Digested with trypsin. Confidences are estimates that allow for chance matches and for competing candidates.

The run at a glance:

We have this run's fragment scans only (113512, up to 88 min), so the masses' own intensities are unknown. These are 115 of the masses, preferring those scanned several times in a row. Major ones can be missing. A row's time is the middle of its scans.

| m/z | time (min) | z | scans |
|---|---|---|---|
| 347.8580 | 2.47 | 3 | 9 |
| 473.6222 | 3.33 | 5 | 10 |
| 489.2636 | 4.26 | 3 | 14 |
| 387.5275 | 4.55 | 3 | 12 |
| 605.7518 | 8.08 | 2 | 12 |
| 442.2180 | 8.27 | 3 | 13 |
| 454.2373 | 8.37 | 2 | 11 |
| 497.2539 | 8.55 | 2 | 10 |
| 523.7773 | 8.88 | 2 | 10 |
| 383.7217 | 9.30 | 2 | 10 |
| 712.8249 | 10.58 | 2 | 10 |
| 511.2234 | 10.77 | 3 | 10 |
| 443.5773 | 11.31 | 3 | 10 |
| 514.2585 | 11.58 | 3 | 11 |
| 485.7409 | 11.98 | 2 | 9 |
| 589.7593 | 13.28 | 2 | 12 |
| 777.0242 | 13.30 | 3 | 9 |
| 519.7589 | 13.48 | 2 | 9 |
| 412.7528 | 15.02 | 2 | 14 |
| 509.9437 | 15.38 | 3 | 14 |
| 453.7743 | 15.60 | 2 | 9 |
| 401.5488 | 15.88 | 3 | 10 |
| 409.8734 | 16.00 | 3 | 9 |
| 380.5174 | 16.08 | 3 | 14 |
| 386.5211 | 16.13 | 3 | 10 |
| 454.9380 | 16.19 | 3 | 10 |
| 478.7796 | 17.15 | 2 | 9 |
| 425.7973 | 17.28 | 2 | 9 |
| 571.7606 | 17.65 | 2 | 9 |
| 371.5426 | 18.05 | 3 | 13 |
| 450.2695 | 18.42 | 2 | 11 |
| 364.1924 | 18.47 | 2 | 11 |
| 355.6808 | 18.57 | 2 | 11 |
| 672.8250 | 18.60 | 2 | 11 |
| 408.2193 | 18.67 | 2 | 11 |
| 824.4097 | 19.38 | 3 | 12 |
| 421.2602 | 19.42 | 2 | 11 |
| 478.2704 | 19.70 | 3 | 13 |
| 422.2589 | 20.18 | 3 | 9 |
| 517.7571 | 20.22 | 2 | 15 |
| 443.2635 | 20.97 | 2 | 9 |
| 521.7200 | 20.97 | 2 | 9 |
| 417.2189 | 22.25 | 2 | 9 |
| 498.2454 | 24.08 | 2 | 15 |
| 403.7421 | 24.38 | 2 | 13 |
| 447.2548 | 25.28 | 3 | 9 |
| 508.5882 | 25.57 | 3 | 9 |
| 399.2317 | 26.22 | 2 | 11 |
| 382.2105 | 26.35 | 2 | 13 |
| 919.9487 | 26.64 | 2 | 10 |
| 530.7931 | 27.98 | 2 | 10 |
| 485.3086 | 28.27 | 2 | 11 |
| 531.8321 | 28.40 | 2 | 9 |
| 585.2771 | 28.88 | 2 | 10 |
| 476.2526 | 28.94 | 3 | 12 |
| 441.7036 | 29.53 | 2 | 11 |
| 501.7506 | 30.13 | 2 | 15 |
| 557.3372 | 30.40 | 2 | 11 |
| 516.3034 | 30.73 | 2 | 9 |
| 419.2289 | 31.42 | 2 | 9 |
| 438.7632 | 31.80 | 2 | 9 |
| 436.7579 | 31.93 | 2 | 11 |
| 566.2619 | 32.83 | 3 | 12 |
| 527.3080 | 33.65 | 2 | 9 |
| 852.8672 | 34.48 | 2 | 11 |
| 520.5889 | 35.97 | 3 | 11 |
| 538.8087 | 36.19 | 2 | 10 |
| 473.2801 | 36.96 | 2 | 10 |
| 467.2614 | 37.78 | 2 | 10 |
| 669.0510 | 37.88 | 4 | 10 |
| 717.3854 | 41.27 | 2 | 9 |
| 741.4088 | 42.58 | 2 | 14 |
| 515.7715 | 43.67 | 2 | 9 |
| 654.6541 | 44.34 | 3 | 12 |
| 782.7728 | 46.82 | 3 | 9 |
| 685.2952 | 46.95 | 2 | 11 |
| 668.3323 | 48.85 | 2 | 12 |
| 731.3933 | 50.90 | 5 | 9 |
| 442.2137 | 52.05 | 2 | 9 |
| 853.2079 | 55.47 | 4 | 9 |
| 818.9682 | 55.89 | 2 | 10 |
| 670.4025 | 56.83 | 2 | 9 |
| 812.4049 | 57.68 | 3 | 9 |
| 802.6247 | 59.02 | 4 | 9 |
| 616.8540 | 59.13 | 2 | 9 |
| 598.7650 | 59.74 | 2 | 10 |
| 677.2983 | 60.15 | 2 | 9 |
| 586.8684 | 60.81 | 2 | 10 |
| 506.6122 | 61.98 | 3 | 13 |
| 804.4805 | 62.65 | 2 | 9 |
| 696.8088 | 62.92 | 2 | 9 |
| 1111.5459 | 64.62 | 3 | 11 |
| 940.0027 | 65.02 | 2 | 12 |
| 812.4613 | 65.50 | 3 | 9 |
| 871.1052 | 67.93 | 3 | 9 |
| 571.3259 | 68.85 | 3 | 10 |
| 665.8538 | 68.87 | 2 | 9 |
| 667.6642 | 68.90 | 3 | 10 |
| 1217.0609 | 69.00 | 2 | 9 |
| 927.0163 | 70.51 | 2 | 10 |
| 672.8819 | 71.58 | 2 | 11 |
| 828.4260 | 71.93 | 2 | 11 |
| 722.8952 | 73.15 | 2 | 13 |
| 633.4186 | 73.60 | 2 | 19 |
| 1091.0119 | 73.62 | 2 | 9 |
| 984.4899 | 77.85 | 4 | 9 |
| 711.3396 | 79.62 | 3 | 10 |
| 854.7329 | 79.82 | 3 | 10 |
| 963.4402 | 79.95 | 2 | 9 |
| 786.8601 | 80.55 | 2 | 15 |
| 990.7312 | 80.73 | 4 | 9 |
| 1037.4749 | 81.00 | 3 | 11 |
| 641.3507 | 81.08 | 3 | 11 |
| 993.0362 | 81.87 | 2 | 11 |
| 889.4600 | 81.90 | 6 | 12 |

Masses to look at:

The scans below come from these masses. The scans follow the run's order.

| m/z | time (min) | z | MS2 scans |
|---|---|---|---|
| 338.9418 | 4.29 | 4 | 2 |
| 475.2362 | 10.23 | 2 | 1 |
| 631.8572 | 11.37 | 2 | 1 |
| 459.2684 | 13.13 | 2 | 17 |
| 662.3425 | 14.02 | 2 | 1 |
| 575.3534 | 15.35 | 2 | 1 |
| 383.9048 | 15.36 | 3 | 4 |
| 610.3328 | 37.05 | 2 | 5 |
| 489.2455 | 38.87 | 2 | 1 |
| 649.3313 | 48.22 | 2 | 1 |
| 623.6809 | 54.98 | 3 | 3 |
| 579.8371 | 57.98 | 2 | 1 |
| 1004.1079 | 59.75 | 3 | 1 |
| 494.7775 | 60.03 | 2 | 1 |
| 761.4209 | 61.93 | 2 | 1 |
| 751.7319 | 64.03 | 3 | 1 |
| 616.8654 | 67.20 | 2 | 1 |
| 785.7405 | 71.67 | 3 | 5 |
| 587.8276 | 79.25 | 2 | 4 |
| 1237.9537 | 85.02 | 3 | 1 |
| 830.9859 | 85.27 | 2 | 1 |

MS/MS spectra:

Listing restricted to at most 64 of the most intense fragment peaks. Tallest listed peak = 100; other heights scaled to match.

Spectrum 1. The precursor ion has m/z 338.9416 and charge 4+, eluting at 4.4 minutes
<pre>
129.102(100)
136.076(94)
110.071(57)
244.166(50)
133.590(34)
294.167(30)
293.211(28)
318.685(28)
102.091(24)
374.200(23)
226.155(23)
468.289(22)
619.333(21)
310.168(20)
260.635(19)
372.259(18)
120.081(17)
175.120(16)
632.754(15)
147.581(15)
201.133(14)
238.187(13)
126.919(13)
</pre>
Putative IDs:
  RHPEVQAYKPK - 99%
Peak annotations: y2 = 244.166 | y3 = 372.259 | b2 = 294.167 | b4(2+) = 260.635 | b5 = 619.333 | b5(2+) = 310.168 | b6(2+) = 374.200 | y1-H2O = 129.102 | y2-H2O = 226.155 | H immonium = 110.071 | Y immonium = 136.076

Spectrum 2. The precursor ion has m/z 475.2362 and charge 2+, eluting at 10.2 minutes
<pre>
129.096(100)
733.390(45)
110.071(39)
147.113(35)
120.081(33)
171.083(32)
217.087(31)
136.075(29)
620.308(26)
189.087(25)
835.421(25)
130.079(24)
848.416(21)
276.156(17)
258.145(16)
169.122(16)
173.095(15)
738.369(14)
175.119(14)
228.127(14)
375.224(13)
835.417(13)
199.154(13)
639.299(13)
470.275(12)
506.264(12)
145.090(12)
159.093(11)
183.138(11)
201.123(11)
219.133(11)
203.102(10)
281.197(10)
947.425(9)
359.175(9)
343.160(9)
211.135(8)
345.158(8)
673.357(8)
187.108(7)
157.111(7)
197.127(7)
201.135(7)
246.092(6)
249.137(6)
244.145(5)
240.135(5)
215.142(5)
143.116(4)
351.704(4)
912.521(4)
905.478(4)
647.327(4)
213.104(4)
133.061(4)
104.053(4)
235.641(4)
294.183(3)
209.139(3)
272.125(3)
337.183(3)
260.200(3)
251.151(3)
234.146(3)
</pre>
Putative IDs:
  TDLNMVEK - 99%
Peak annotations: y1 = 147.113 | y2 = 276.156 | y3 = 375.224 | y4 = 506.264 | y5 = 620.308 | y6 = 733.390 | y7 = 848.416 | y2-H2O = 258.145 | a2 = 189.087 | internal DLN = 343.160 | internal NMV = 345.158 | internal LNM = 359.175 | M immonium = 104.053

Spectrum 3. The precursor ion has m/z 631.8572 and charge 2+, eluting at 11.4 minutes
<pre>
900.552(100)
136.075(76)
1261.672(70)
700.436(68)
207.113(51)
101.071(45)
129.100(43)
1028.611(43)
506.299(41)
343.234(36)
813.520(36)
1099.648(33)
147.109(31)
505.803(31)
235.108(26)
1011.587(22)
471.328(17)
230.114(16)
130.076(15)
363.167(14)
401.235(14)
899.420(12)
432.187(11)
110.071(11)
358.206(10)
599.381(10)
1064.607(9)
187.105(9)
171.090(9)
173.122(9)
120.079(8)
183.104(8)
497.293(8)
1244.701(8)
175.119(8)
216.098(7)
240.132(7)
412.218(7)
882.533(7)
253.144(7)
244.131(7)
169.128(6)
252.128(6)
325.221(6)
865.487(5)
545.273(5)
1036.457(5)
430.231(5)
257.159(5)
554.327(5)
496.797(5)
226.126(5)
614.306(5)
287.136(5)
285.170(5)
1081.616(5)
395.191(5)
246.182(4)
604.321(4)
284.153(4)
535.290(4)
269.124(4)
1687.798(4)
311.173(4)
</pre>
Putative IDs:
  YAQSITQKPVK - 99%
Peak annotations: y2 = 246.182 | y3 = 343.234 | y4 = 471.328 | y6 = 700.436 | y7 = 813.520 | y8 = 900.552 | y9 = 1028.611 | y10 = 1099.648 | b2 = 235.108 | b3 = 363.167 | y9-NH3 = 1011.587 | y9-H2O(2+) = 505.803 | y9-NH3(2+) = 506.299 | b4-H2O = 432.187 | b5-H2O = 545.273 | a2 = 207.113 | internal QS = 216.098 | internal TQ = 230.114 | internal QK = 257.159 | internal AQS-H2O = 269.124 | internal AQS = 287.136 | internal QSIT = 430.231 | Q immonium = 101.071 | Y immonium = 136.075

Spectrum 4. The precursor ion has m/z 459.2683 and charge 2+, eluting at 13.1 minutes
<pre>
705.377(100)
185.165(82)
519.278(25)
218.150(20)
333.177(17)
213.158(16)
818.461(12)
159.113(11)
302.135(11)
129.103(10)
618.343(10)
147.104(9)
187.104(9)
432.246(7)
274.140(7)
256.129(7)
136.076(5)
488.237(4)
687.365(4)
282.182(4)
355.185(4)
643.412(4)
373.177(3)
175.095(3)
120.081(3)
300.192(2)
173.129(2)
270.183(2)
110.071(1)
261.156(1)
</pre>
Putative IDs:
  VISVSVDAK - 99%
Peak annotations: y2 = 218.150 | y3 = 333.177 | y4 = 432.246 | y5 = 519.278 | y6 = 618.343 | y7 = 705.377 | y8 = 818.461 | b2 = 213.158 | b3 = 300.192 | y1-H2O = 129.103 | y7-H2O = 687.365 | b3-H2O = 282.182 | a2 = 185.165 | internal SVS-H2O = 256.129 | internal SVS = 274.140 | internal SVD = 302.135

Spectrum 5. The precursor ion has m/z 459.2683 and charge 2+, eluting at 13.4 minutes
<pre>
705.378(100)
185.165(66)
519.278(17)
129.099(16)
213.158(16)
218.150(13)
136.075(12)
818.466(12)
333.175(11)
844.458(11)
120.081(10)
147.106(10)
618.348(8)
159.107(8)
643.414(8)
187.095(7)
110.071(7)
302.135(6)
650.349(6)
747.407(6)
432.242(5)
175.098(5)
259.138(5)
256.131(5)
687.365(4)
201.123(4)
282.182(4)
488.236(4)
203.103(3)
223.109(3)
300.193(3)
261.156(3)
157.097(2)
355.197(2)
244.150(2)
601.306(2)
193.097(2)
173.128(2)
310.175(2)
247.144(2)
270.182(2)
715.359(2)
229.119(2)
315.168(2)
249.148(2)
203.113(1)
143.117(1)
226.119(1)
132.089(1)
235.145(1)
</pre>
Same precursor as scan 4 and at about the same time. Shared peaks include that scan's b3, y2, y3, y4, y5, y6, y7 and y8.
Putative IDs:
  VISVSVDAK - 99%
Peak annotations: y2 = 218.150 | y3 = 333.175 | y4 = 432.242 | y5 = 519.278 | y6 = 618.348 | y7 = 705.378 | y8 = 818.466 | b2 = 213.158 | b3 = 300.193 | y2-NH3 = 201.123 | y3-H2O = 315.168 | y7-H2O = 687.365 | b3-H2O = 282.182 | a2 = 185.165 | internal SVD = 302.135

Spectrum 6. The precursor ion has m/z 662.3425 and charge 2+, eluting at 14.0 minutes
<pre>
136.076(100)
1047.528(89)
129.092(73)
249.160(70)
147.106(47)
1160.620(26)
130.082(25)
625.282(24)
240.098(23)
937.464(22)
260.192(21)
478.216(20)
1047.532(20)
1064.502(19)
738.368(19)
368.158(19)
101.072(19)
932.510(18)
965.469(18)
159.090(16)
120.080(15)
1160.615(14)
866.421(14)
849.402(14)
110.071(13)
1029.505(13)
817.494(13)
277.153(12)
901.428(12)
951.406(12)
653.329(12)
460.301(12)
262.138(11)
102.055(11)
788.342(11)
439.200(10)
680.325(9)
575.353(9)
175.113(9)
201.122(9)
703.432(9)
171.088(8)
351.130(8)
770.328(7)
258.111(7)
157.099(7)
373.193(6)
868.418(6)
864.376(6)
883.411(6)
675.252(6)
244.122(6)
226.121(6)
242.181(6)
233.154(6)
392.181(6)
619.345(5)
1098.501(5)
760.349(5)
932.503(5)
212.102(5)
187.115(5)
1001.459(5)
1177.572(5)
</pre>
Putative IDs:
  YLDDNKDSILK - 99%
Peak annotations: y2 = 260.192 | y6 = 703.432 | y8 = 932.503 | y9 = 1047.532 | y10 = 1160.615 | b2 = 277.153 | b3 = 392.181 | b7 = 864.376 | b8 = 951.406 | b9 = 1064.502 | b10 = 1177.572 | y9-H2O = 1029.505 | a2 = 249.160 | prec-H2O(2+) = 653.329 | Y immonium = 136.076

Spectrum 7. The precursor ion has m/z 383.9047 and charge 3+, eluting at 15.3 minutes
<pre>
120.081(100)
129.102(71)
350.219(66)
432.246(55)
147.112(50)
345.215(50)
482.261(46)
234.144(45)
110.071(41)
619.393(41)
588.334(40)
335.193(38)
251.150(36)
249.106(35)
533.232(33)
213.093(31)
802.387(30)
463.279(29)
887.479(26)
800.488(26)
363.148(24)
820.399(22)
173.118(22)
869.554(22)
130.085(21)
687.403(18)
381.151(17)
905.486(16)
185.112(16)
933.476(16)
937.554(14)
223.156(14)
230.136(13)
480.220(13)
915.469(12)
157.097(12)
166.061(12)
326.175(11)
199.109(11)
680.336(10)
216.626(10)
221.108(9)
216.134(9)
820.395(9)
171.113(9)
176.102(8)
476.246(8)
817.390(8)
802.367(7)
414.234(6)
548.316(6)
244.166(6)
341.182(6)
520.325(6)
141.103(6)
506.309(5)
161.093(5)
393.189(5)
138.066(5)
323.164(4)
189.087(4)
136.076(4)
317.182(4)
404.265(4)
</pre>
Putative IDs:
  VLHIVGVSPTK - 99%
Peak annotations: y1 = 147.112 | y3 = 345.215 | y4 = 432.246 | y4(2+) = 216.626 | y6 = 588.334 | y7 = 687.403 | y8 = 800.488 | y9 = 937.554 | b3 = 350.219 | b6 = 619.393 | y1-H2O = 129.102 | y1-NH3 = 130.085 | y4-H2O = 414.234 | internal GVSP = 341.182 | H immonium = 110.071
Probable co-eluting peptide: EHNVKPDILFTSK (4+), giving y2 = 234.144 | y3 = 335.193 | b3 = 381.151 | b4 = 480.220 | y4 = 482.261 | b7 = 820.395 | b8 = 933.476

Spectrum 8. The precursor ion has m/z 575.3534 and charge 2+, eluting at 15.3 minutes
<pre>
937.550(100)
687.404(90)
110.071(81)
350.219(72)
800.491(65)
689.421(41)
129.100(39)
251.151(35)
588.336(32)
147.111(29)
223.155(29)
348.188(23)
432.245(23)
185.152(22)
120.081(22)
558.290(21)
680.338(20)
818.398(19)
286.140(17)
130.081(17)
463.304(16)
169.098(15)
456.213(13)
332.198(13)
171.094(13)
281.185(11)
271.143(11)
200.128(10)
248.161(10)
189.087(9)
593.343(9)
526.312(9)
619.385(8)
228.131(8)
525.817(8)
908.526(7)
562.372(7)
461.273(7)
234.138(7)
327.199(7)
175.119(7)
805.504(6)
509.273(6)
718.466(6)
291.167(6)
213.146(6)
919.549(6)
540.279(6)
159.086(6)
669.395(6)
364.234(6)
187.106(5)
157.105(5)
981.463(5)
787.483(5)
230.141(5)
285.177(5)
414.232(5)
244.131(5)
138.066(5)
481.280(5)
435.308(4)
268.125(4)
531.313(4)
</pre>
The same neutral mass as scan 7, at another charge and at about the same time. Shared peaks include scan 7's b3, b6, y1, y4, y6, y7, y8 and y9.
Putative IDs:
  VLHIVGVSPTK - 99%
Peak annotations: y1 = 147.111 | y2 = 248.161 | y4 = 432.245 | y5 = 531.313 | y6 = 588.336 | y7 = 687.404 | y8 = 800.491 | y9 = 937.550 | y10(2+) = 525.817 | b3 = 350.219 | b4 = 463.304 | b5 = 562.372 | b6 = 619.385 | b7 = 718.466 | b8 = 805.504 | y3-H2O = 327.199 | y4-H2O = 414.232 | y7-H2O = 669.395 | y9-H2O = 919.549 | b8-H2O = 787.483 | a4 = 435.308 | internal VS-H2O = 169.098 | internal VS = 187.106 | internal LH-CO = 223.155 | internal GVS = 244.131 | internal LH = 251.151 | internal SPT = 286.140 | internal LHI = 364.234 | H immonium = 110.071

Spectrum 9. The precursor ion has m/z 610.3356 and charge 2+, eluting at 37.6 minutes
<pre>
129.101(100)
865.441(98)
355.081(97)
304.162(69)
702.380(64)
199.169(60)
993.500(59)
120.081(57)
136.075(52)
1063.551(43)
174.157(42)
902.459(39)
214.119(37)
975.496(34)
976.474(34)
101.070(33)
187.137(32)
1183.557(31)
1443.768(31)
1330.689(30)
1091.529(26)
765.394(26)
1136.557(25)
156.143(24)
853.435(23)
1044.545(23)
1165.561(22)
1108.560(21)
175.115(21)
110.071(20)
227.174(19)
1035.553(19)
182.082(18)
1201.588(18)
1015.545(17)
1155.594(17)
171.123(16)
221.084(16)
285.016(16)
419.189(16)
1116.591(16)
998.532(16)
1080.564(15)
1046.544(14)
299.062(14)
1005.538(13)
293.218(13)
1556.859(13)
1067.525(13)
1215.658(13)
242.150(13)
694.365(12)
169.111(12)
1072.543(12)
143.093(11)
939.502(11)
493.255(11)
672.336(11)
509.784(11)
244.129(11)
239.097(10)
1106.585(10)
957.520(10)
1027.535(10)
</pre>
Putative IDs:
  LLQYGLIDER - 99%
Peak annotations: y2 = 304.162 | y3 = 419.189 | y6 = 702.380 | y7 = 865.441 | y8 = 993.500 | y9 = 1106.585 | b2 = 227.174 | y8-H2O = 975.496 | y8-NH3 = 976.474 | Q immonium = 101.070 | Y immonium = 136.075

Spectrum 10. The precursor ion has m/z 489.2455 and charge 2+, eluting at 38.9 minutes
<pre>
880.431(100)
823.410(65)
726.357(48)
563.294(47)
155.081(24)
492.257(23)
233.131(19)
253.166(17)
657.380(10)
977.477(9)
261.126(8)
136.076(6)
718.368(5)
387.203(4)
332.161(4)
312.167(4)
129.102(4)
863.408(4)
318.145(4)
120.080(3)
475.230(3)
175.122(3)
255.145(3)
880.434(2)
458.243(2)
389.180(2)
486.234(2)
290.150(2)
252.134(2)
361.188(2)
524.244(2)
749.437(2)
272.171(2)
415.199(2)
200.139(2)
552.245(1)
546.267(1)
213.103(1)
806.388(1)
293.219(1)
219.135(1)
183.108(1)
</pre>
Putative IDs:
  PGPYAYGPR - 99%
Peak annotations: y1 = 175.122 | y2 = 272.171 | y4 = 492.257 | y5 = 563.294 | y6 = 726.357 | y7 = 823.410 | y8 = 880.431 | b2 = 155.081 | b3 = 252.134 | b4 = 415.199 | b5 = 486.234 | y2-NH3 = 255.145 | y3-NH3 = 312.167 | y4-NH3 = 475.230 | y5-NH3 = 546.267 | y7-NH3 = 806.388 | y8-NH3 = 863.408 | a4 = 387.203 | a5 = 458.243 | prec = 977.477 | internal GPY = 318.145 | internal PYA = 332.161 | internal GPYA = 389.180 | internal PYAYG = 552.245 | Y immonium = 136.076

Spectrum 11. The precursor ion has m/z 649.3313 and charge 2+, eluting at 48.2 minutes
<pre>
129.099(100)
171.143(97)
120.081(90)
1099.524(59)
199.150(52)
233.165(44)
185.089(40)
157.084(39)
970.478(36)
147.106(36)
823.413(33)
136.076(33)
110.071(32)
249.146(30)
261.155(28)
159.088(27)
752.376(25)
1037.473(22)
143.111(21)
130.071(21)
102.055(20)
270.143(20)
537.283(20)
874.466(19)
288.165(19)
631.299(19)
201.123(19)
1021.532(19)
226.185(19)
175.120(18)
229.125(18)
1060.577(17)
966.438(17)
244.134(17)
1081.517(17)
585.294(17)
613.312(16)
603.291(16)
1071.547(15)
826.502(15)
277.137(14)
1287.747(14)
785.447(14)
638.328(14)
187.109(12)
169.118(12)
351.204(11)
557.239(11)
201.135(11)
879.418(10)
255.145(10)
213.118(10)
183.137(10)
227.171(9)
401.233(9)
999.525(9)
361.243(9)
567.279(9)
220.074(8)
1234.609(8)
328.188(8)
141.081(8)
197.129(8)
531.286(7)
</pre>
Putative IDs:
  VVEFANTWGFK - 99%
Peak annotations: y3 = 351.204 | y4 = 537.283 | y5 = 638.328 | y6 = 752.376 | y7 = 823.413 | y8 = 970.478 | y9 = 1099.524 | b3 = 328.188 | y9-H2O = 1081.517 | E immonium = 102.055 | F immonium = 120.081

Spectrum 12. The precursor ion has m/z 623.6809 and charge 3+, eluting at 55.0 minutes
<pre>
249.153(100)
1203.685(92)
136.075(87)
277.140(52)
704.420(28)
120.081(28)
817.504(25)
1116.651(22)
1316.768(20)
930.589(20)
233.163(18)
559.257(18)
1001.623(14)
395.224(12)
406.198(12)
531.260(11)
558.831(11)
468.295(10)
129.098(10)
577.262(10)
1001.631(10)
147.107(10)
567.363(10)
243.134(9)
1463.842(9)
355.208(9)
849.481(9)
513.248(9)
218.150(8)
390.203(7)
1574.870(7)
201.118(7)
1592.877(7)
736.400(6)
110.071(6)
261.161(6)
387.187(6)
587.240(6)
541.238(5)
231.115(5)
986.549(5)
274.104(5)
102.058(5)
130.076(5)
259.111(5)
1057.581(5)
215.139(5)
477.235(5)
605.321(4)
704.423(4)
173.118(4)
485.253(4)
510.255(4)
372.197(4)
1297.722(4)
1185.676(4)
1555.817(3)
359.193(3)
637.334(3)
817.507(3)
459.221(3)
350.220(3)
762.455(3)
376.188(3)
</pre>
Putative IDs:
  YLEFISDAIIHVLHAK - 99%
Peak annotations: y2 = 218.150 | y3 = 355.208 | y4 = 468.295 | y5 = 567.363 | y6 = 704.420 | y7 = 817.504 | y8 = 930.589 | y9 = 1001.623 | y10 = 1116.651 | y10(2+) = 558.831 | y11 = 1203.685 | y12 = 1316.768 | y13 = 1463.842 | y14 = 1592.877 | b3 = 406.198 | y11-H2O = 1185.676 | y14-H2O = 1574.870 | internal LE-CO = 215.139 | internal FI-CO = 233.163 | internal LE = 243.134 | internal FI = 261.161 | internal SDA = 274.104 | internal IHV = 350.220 | internal ISDA = 387.187 | internal LEF = 390.203 | internal EFIS = 477.235 | H immonium = 110.071 | F immonium = 120.081 | Y immonium = 136.075

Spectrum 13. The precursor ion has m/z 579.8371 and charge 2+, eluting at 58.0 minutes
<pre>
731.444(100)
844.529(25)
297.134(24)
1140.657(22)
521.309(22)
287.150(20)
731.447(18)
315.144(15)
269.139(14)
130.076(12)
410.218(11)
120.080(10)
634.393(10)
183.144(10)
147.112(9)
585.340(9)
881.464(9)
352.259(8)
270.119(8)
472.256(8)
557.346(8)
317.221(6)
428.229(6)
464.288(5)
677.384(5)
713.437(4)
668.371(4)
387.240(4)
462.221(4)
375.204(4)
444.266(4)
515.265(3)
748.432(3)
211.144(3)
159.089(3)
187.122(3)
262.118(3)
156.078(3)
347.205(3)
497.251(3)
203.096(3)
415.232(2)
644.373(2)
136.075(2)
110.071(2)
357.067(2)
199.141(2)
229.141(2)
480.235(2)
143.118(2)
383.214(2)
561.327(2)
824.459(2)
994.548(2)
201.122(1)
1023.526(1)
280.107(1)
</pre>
Putative IDs:
  QWIPIGFGIK - 99%
Peak annotations: y1 = 147.112 | y3 = 317.221 | y4 = 464.288 | y5 = 521.309 | y6 = 634.393 | y7 = 731.444 | y8 = 844.529 | b2 = 315.144 | b3 = 428.229 | b2-H2O = 297.134 | b3-H2O = 410.218 | b6-H2O = 677.384 | b8-H2O = 881.464 | b9-H2O = 994.548 | a2 = 287.150 | internal IP = 211.144 | internal GFG = 262.118 | internal IGFG = 375.204 | internal PIGF = 415.232 | internal PIGFG = 472.256 | internal PIGFGI = 585.340 | F immonium = 120.080 | W immonium = 159.089

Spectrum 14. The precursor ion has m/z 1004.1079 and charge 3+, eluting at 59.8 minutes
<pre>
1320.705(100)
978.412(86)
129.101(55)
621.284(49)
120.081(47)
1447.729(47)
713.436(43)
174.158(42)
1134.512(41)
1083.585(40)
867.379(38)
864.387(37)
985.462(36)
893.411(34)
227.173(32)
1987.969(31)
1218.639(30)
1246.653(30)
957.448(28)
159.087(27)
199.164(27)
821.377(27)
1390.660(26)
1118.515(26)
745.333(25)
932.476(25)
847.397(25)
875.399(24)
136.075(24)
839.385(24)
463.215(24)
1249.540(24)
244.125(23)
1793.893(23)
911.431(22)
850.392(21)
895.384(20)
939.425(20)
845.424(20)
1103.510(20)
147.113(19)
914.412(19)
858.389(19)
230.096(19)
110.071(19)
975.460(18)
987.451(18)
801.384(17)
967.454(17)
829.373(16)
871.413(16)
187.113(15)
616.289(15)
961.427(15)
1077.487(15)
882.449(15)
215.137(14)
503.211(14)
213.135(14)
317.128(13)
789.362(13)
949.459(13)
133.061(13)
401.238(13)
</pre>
Putative IDs:
  MGQWLEMEIGITGGEEDGVNNEGTSNDK - 90%
Peak annotations: y1 = 147.113 | y4 = 463.215 | y6 = 621.284 | y8 = 864.387 | y9 = 978.412 | y10 = 1077.487 | y11 = 1134.512 | y12 = 1249.540 | b3 = 317.128 | b4 = 503.211 | b5 = 616.289 | b6 = 745.333 | b9 = 1118.515 | y1-H2O = 129.101 | y2-H2O = 244.125

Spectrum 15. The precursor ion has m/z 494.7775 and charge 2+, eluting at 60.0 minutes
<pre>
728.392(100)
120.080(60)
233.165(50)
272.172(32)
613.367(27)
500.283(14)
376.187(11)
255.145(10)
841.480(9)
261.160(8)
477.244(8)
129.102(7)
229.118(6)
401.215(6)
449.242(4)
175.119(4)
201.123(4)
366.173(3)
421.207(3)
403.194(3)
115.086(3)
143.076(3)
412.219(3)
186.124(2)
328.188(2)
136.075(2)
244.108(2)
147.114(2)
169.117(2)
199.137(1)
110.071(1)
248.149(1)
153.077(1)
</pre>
Putative IDs:
  FIDLVEPR - 99%
Peak annotations: y1 = 175.119 | y2 = 272.172 | y3 = 401.215 | y4 = 500.283 | y5 = 613.367 | y6 = 728.392 | y7 = 841.480 | b2 = 261.160 | b3 = 376.187 | y2-NH3 = 255.145 | a2 = 233.165 | internal ID-CO = 201.123 | internal ID = 229.118 | internal DLV = 328.188 | F immonium = 120.080

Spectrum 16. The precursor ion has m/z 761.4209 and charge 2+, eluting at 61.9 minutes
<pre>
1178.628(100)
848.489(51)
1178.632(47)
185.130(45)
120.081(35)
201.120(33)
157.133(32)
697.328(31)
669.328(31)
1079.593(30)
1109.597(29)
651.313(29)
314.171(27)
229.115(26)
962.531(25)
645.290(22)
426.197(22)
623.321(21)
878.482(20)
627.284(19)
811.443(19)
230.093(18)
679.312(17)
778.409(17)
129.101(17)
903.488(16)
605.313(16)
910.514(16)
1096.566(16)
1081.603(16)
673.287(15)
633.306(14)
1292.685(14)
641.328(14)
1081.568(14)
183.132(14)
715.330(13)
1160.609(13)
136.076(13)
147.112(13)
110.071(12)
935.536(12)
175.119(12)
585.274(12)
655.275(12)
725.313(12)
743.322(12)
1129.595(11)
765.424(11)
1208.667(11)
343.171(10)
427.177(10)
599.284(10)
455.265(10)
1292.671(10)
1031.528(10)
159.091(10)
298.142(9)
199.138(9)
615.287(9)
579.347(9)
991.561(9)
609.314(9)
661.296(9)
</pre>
Putative IDs:
  ALEVFNPTAALTFK - 99%
Peak annotations: y1 = 147.112 | y5 = 579.347 | y8 = 848.489 | y9 = 962.531 | y10 = 1109.597 | y11 = 1208.667 | b2 = 185.130 | b3 = 314.171 | y1-H2O = 129.101 | a2 = 157.133 | F immonium = 120.081

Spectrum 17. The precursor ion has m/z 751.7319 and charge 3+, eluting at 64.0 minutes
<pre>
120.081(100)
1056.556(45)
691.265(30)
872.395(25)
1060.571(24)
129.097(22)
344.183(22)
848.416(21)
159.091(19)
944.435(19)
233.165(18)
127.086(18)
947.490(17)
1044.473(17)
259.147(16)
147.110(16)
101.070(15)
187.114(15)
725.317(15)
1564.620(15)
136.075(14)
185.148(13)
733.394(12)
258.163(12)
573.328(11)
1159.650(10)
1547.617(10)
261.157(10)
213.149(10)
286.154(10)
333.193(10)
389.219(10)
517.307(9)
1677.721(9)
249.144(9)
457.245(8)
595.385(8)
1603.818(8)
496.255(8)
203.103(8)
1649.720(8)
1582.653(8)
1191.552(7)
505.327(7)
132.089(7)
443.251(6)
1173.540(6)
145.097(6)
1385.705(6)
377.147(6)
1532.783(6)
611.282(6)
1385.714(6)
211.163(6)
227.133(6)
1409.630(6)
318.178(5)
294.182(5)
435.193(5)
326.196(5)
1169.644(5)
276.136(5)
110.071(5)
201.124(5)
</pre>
Putative IDs:
  FLQFIAFTDLPEEKPITDK at M+1 - 90%
Peak annotations: y5 = 573.328 | y9 = 1056.556 | y10 = 1169.644 | y12 = 1385.714 | y13 = 1532.783 | y14 = 1603.818 | b2 = 261.157 | b3 = 389.219 | a2 = 233.165 | Q immonium = 101.070 | F immonium = 120.081

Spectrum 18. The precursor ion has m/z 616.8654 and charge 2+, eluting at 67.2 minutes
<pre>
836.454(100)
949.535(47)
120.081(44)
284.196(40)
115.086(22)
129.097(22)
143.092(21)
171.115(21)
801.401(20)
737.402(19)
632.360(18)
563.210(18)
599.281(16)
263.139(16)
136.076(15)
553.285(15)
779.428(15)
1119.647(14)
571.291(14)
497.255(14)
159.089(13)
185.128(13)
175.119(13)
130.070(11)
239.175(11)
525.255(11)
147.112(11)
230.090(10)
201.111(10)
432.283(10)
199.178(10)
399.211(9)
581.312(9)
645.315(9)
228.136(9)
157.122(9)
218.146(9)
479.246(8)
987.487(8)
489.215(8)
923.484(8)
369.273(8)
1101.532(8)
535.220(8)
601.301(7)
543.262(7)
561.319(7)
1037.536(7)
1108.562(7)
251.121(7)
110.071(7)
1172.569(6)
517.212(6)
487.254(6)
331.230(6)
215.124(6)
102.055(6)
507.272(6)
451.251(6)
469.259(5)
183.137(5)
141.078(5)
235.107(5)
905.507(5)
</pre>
Putative IDs:
  LGLLGFAETLAK - 99%
Peak annotations: y1 = 147.112 | y2 = 218.146 | y3 = 331.230 | y4 = 432.283 | y5 = 561.319 | y6 = 632.360 | y7 = 779.428 | y8 = 836.454 | y9 = 949.535 | y11 = 1119.647 | b2 = 171.115 | b3 = 284.196 | E immonium = 102.055 | F immonium = 120.081
Probable co-eluting peptide: AANDSFAANWGVM(+15.99)VSHR (3+), giving y1 = 175.119 | y3 = 399.211 | y5 = 645.315 | y7 = 801.401 | y8 = 987.487

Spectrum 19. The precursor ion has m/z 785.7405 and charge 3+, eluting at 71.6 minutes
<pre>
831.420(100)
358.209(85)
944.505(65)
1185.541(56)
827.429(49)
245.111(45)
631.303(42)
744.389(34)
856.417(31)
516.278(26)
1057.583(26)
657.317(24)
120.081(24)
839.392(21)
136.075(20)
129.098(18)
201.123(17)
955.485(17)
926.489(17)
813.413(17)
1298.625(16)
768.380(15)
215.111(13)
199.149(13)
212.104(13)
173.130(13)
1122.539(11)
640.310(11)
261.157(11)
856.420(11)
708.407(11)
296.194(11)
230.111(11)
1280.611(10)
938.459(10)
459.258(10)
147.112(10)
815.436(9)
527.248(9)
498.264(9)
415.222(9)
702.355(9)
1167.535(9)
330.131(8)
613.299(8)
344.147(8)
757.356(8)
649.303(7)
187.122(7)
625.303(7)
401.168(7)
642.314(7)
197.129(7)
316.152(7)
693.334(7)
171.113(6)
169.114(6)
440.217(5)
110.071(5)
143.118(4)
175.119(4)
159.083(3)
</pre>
Putative IDs:
  VDVTNQQAVDDLLLSLDGTPNK - 99%
Peak annotations: y1 = 147.112 | y2 = 261.157 | y3 = 358.209 | y4 = 459.258 | y5 = 516.278 | y6 = 631.303 | y6(2+) = 316.152 | y7 = 744.389 | y8 = 831.420 | y9 = 944.505 | y10 = 1057.583 | b4 = 415.222 | b6 = 657.317 | b8 = 856.417 | b9 = 955.485 | b11 = 1185.541 | b12 = 1298.625 | y5-H2O = 498.264 | y6-H2O = 613.299 | y8-H2O = 813.413 | y9-H2O = 926.489 | b8-NH3 = 839.392 | b9-NH3 = 938.459 | b11-H2O = 1167.535 | b12-H2O = 1280.611 | internal AV-CO = 143.118 | internal AV = 171.113 | internal VT-CO = 173.130 | internal VT = 201.123 | internal PN = 212.104 | internal VDD = 330.131 | internal DDL = 344.147 | internal AVDD = 401.168

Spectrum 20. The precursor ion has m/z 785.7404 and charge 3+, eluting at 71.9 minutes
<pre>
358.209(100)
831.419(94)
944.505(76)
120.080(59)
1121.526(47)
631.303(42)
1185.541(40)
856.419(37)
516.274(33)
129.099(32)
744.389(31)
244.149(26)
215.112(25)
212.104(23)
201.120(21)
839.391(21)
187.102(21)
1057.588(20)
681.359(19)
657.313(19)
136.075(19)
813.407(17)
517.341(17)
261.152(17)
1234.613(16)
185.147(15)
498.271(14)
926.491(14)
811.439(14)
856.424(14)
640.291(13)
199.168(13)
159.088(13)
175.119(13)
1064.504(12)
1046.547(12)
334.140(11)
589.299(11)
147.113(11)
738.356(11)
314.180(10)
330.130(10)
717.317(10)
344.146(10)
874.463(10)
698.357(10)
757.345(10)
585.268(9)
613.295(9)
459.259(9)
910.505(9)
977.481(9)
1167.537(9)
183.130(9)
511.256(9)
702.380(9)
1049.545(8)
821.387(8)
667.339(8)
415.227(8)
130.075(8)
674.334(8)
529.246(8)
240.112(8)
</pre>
Same precursor as scan 19 and at about the same time. Shared peaks include scan 19's y3, y4, y5, y6, y7, y8, y9 and y10.
Putative IDs:
  VDVTNQQAVDDLLLSLDGTPNK - 99%
Peak annotations: y1 = 147.113 | y2 = 261.152 | y3 = 358.209 | y4 = 459.259 | y5 = 516.274 | y6 = 631.303 | y7 = 744.389 | y8 = 831.419 | y9 = 944.505 | y10 = 1057.588 | b6 = 657.313 | b8 = 856.419 | b11 = 1185.541 | y5-H2O = 498.271 | y6-H2O = 613.295 | y8-H2O = 813.407 | y9-H2O = 926.491 | b5-H2O = 511.256 | b6-NH3 = 640.291 | b8-NH3 = 839.391 | b11-H2O = 1167.537 | internal PN = 212.104 | internal VDD = 330.130 | internal DDL = 344.146

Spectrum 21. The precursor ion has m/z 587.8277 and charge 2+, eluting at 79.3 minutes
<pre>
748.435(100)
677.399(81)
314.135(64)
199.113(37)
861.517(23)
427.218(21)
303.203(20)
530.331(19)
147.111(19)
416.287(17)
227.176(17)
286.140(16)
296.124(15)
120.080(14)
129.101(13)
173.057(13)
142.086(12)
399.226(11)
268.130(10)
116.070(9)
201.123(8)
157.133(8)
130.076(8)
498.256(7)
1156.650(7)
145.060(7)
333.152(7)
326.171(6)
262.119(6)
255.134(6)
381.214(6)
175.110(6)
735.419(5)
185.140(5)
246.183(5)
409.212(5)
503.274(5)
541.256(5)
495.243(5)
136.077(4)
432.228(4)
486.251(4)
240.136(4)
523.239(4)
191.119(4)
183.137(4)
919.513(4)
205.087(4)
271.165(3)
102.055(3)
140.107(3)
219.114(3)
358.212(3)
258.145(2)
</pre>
Putative IDs:
  ESPLGGLGVFAK - 40%
Peak annotations: y1 = 147.111 | y8 = 748.435 | y9 = 861.517 | b3 = 314.135 | b4 = 427.218 | b6 = 541.256 | y1-H2O = 129.101 | y2-NH3 = 201.123 | b3-H2O = 296.124 | b4-H2O = 409.212 | a1 = 102.055 | a3 = 286.140 | a4 = 399.226 | internal FA-CO = 191.119 | internal FA = 219.114 | F immonium = 120.080

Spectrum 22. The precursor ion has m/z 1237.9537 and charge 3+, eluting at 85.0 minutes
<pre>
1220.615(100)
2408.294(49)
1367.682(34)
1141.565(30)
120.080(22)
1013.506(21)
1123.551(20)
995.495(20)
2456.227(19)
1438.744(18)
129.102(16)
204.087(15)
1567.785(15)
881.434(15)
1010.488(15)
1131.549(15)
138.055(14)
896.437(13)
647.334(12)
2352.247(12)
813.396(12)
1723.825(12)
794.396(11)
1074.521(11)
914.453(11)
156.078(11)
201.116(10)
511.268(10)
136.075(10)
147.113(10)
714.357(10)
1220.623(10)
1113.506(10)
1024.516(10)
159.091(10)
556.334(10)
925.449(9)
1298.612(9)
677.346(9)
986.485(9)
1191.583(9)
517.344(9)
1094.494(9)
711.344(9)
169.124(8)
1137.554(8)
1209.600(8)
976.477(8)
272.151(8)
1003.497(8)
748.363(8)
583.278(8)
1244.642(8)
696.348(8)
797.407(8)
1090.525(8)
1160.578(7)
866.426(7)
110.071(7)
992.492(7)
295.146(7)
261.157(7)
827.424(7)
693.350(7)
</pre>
Putative IDs:
  FFVSGGFATVQPDSTLSITSVEAFPLESFSAENVK at M+3 - 90%
Peak annotations: y1 = 147.113 | y6 = 647.334 | y7 = 794.396 | y8 = 881.434 | y9 = 1010.488 | y10 = 1123.551 | y11 = 1220.615 | y12 = 1367.682 | y13 = 1438.744 | y14 = 1567.785 | b2 = 295.146 | b8 = 813.396 | b9 = 914.453 | b10 = 1013.506 | b11 = 1141.565 | y1-H2O = 129.102 | y13-NH3(2+) = 711.344 | b9-H2O = 896.437 | b10-H2O = 995.495 | b17-H2O = 1723.825 | F immonium = 120.080

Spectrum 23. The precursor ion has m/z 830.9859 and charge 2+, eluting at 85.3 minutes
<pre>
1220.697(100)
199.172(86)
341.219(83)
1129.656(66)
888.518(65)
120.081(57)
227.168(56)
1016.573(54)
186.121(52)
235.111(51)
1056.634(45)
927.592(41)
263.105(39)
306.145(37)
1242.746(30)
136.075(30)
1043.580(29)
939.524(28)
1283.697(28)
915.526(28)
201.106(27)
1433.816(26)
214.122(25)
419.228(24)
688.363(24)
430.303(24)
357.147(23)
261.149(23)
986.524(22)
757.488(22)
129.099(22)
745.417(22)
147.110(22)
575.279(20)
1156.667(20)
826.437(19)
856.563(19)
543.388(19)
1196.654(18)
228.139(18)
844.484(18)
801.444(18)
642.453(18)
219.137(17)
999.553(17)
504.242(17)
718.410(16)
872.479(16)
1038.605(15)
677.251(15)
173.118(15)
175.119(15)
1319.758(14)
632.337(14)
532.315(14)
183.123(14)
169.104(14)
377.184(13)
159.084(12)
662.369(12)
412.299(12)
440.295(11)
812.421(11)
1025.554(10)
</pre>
Putative IDs:
  SAFLLLQGIETLSLR - 99%
Peak annotations: y1 = 175.119 | y6 = 718.410 | y8 = 888.518 | y9 = 1016.573 | y10 = 1129.656 | y11 = 1242.746 | b3 = 306.145 | b4 = 419.228 | b5 = 532.315 | y9-NH3 = 999.553 | F immonium = 120.081

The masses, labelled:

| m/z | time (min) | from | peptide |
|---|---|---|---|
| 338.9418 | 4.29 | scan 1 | RHPEVQAYKPK |
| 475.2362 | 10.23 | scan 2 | TDLNMVEK |
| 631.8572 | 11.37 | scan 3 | YAQSITQKPVK |
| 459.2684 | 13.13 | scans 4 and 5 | VISVSVDAK |
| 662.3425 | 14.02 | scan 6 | YLDDNKDSILK |
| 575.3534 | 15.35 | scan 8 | VLHIVGVSPTK |
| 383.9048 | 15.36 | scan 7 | VLHIVGVSPTK |
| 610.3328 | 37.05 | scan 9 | LLQYGLIDER |
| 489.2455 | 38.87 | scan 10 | PGPYAYGPR |
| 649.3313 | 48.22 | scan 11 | VVEFANTWGFK |
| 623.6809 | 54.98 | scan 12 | YLEFISDAIIHVLHAK |
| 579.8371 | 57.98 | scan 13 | QWIPIGFGIK |
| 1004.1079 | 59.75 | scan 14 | MGQWLEMEIGITGGEEDGVNNEGTSNDK |
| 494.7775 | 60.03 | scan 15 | FIDLVEPR |
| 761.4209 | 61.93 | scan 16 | ALEVFNPTAALTFK |
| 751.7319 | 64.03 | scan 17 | FLQFIAFTDLPEEKPITDK at M+1 |
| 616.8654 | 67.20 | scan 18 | LGLLGFAETLAK |
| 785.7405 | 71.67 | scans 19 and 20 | VDVTNQQAVDDLLLSLDGTPNK |
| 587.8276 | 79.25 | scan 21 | ESPLGGLGVFAK (only a guess) |
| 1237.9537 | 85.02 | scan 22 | FFVSGGFATVQPDSTLSITSVEAFPLESFSAENVK at M+3 |
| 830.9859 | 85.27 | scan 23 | SAFLLLQGIETLSLR |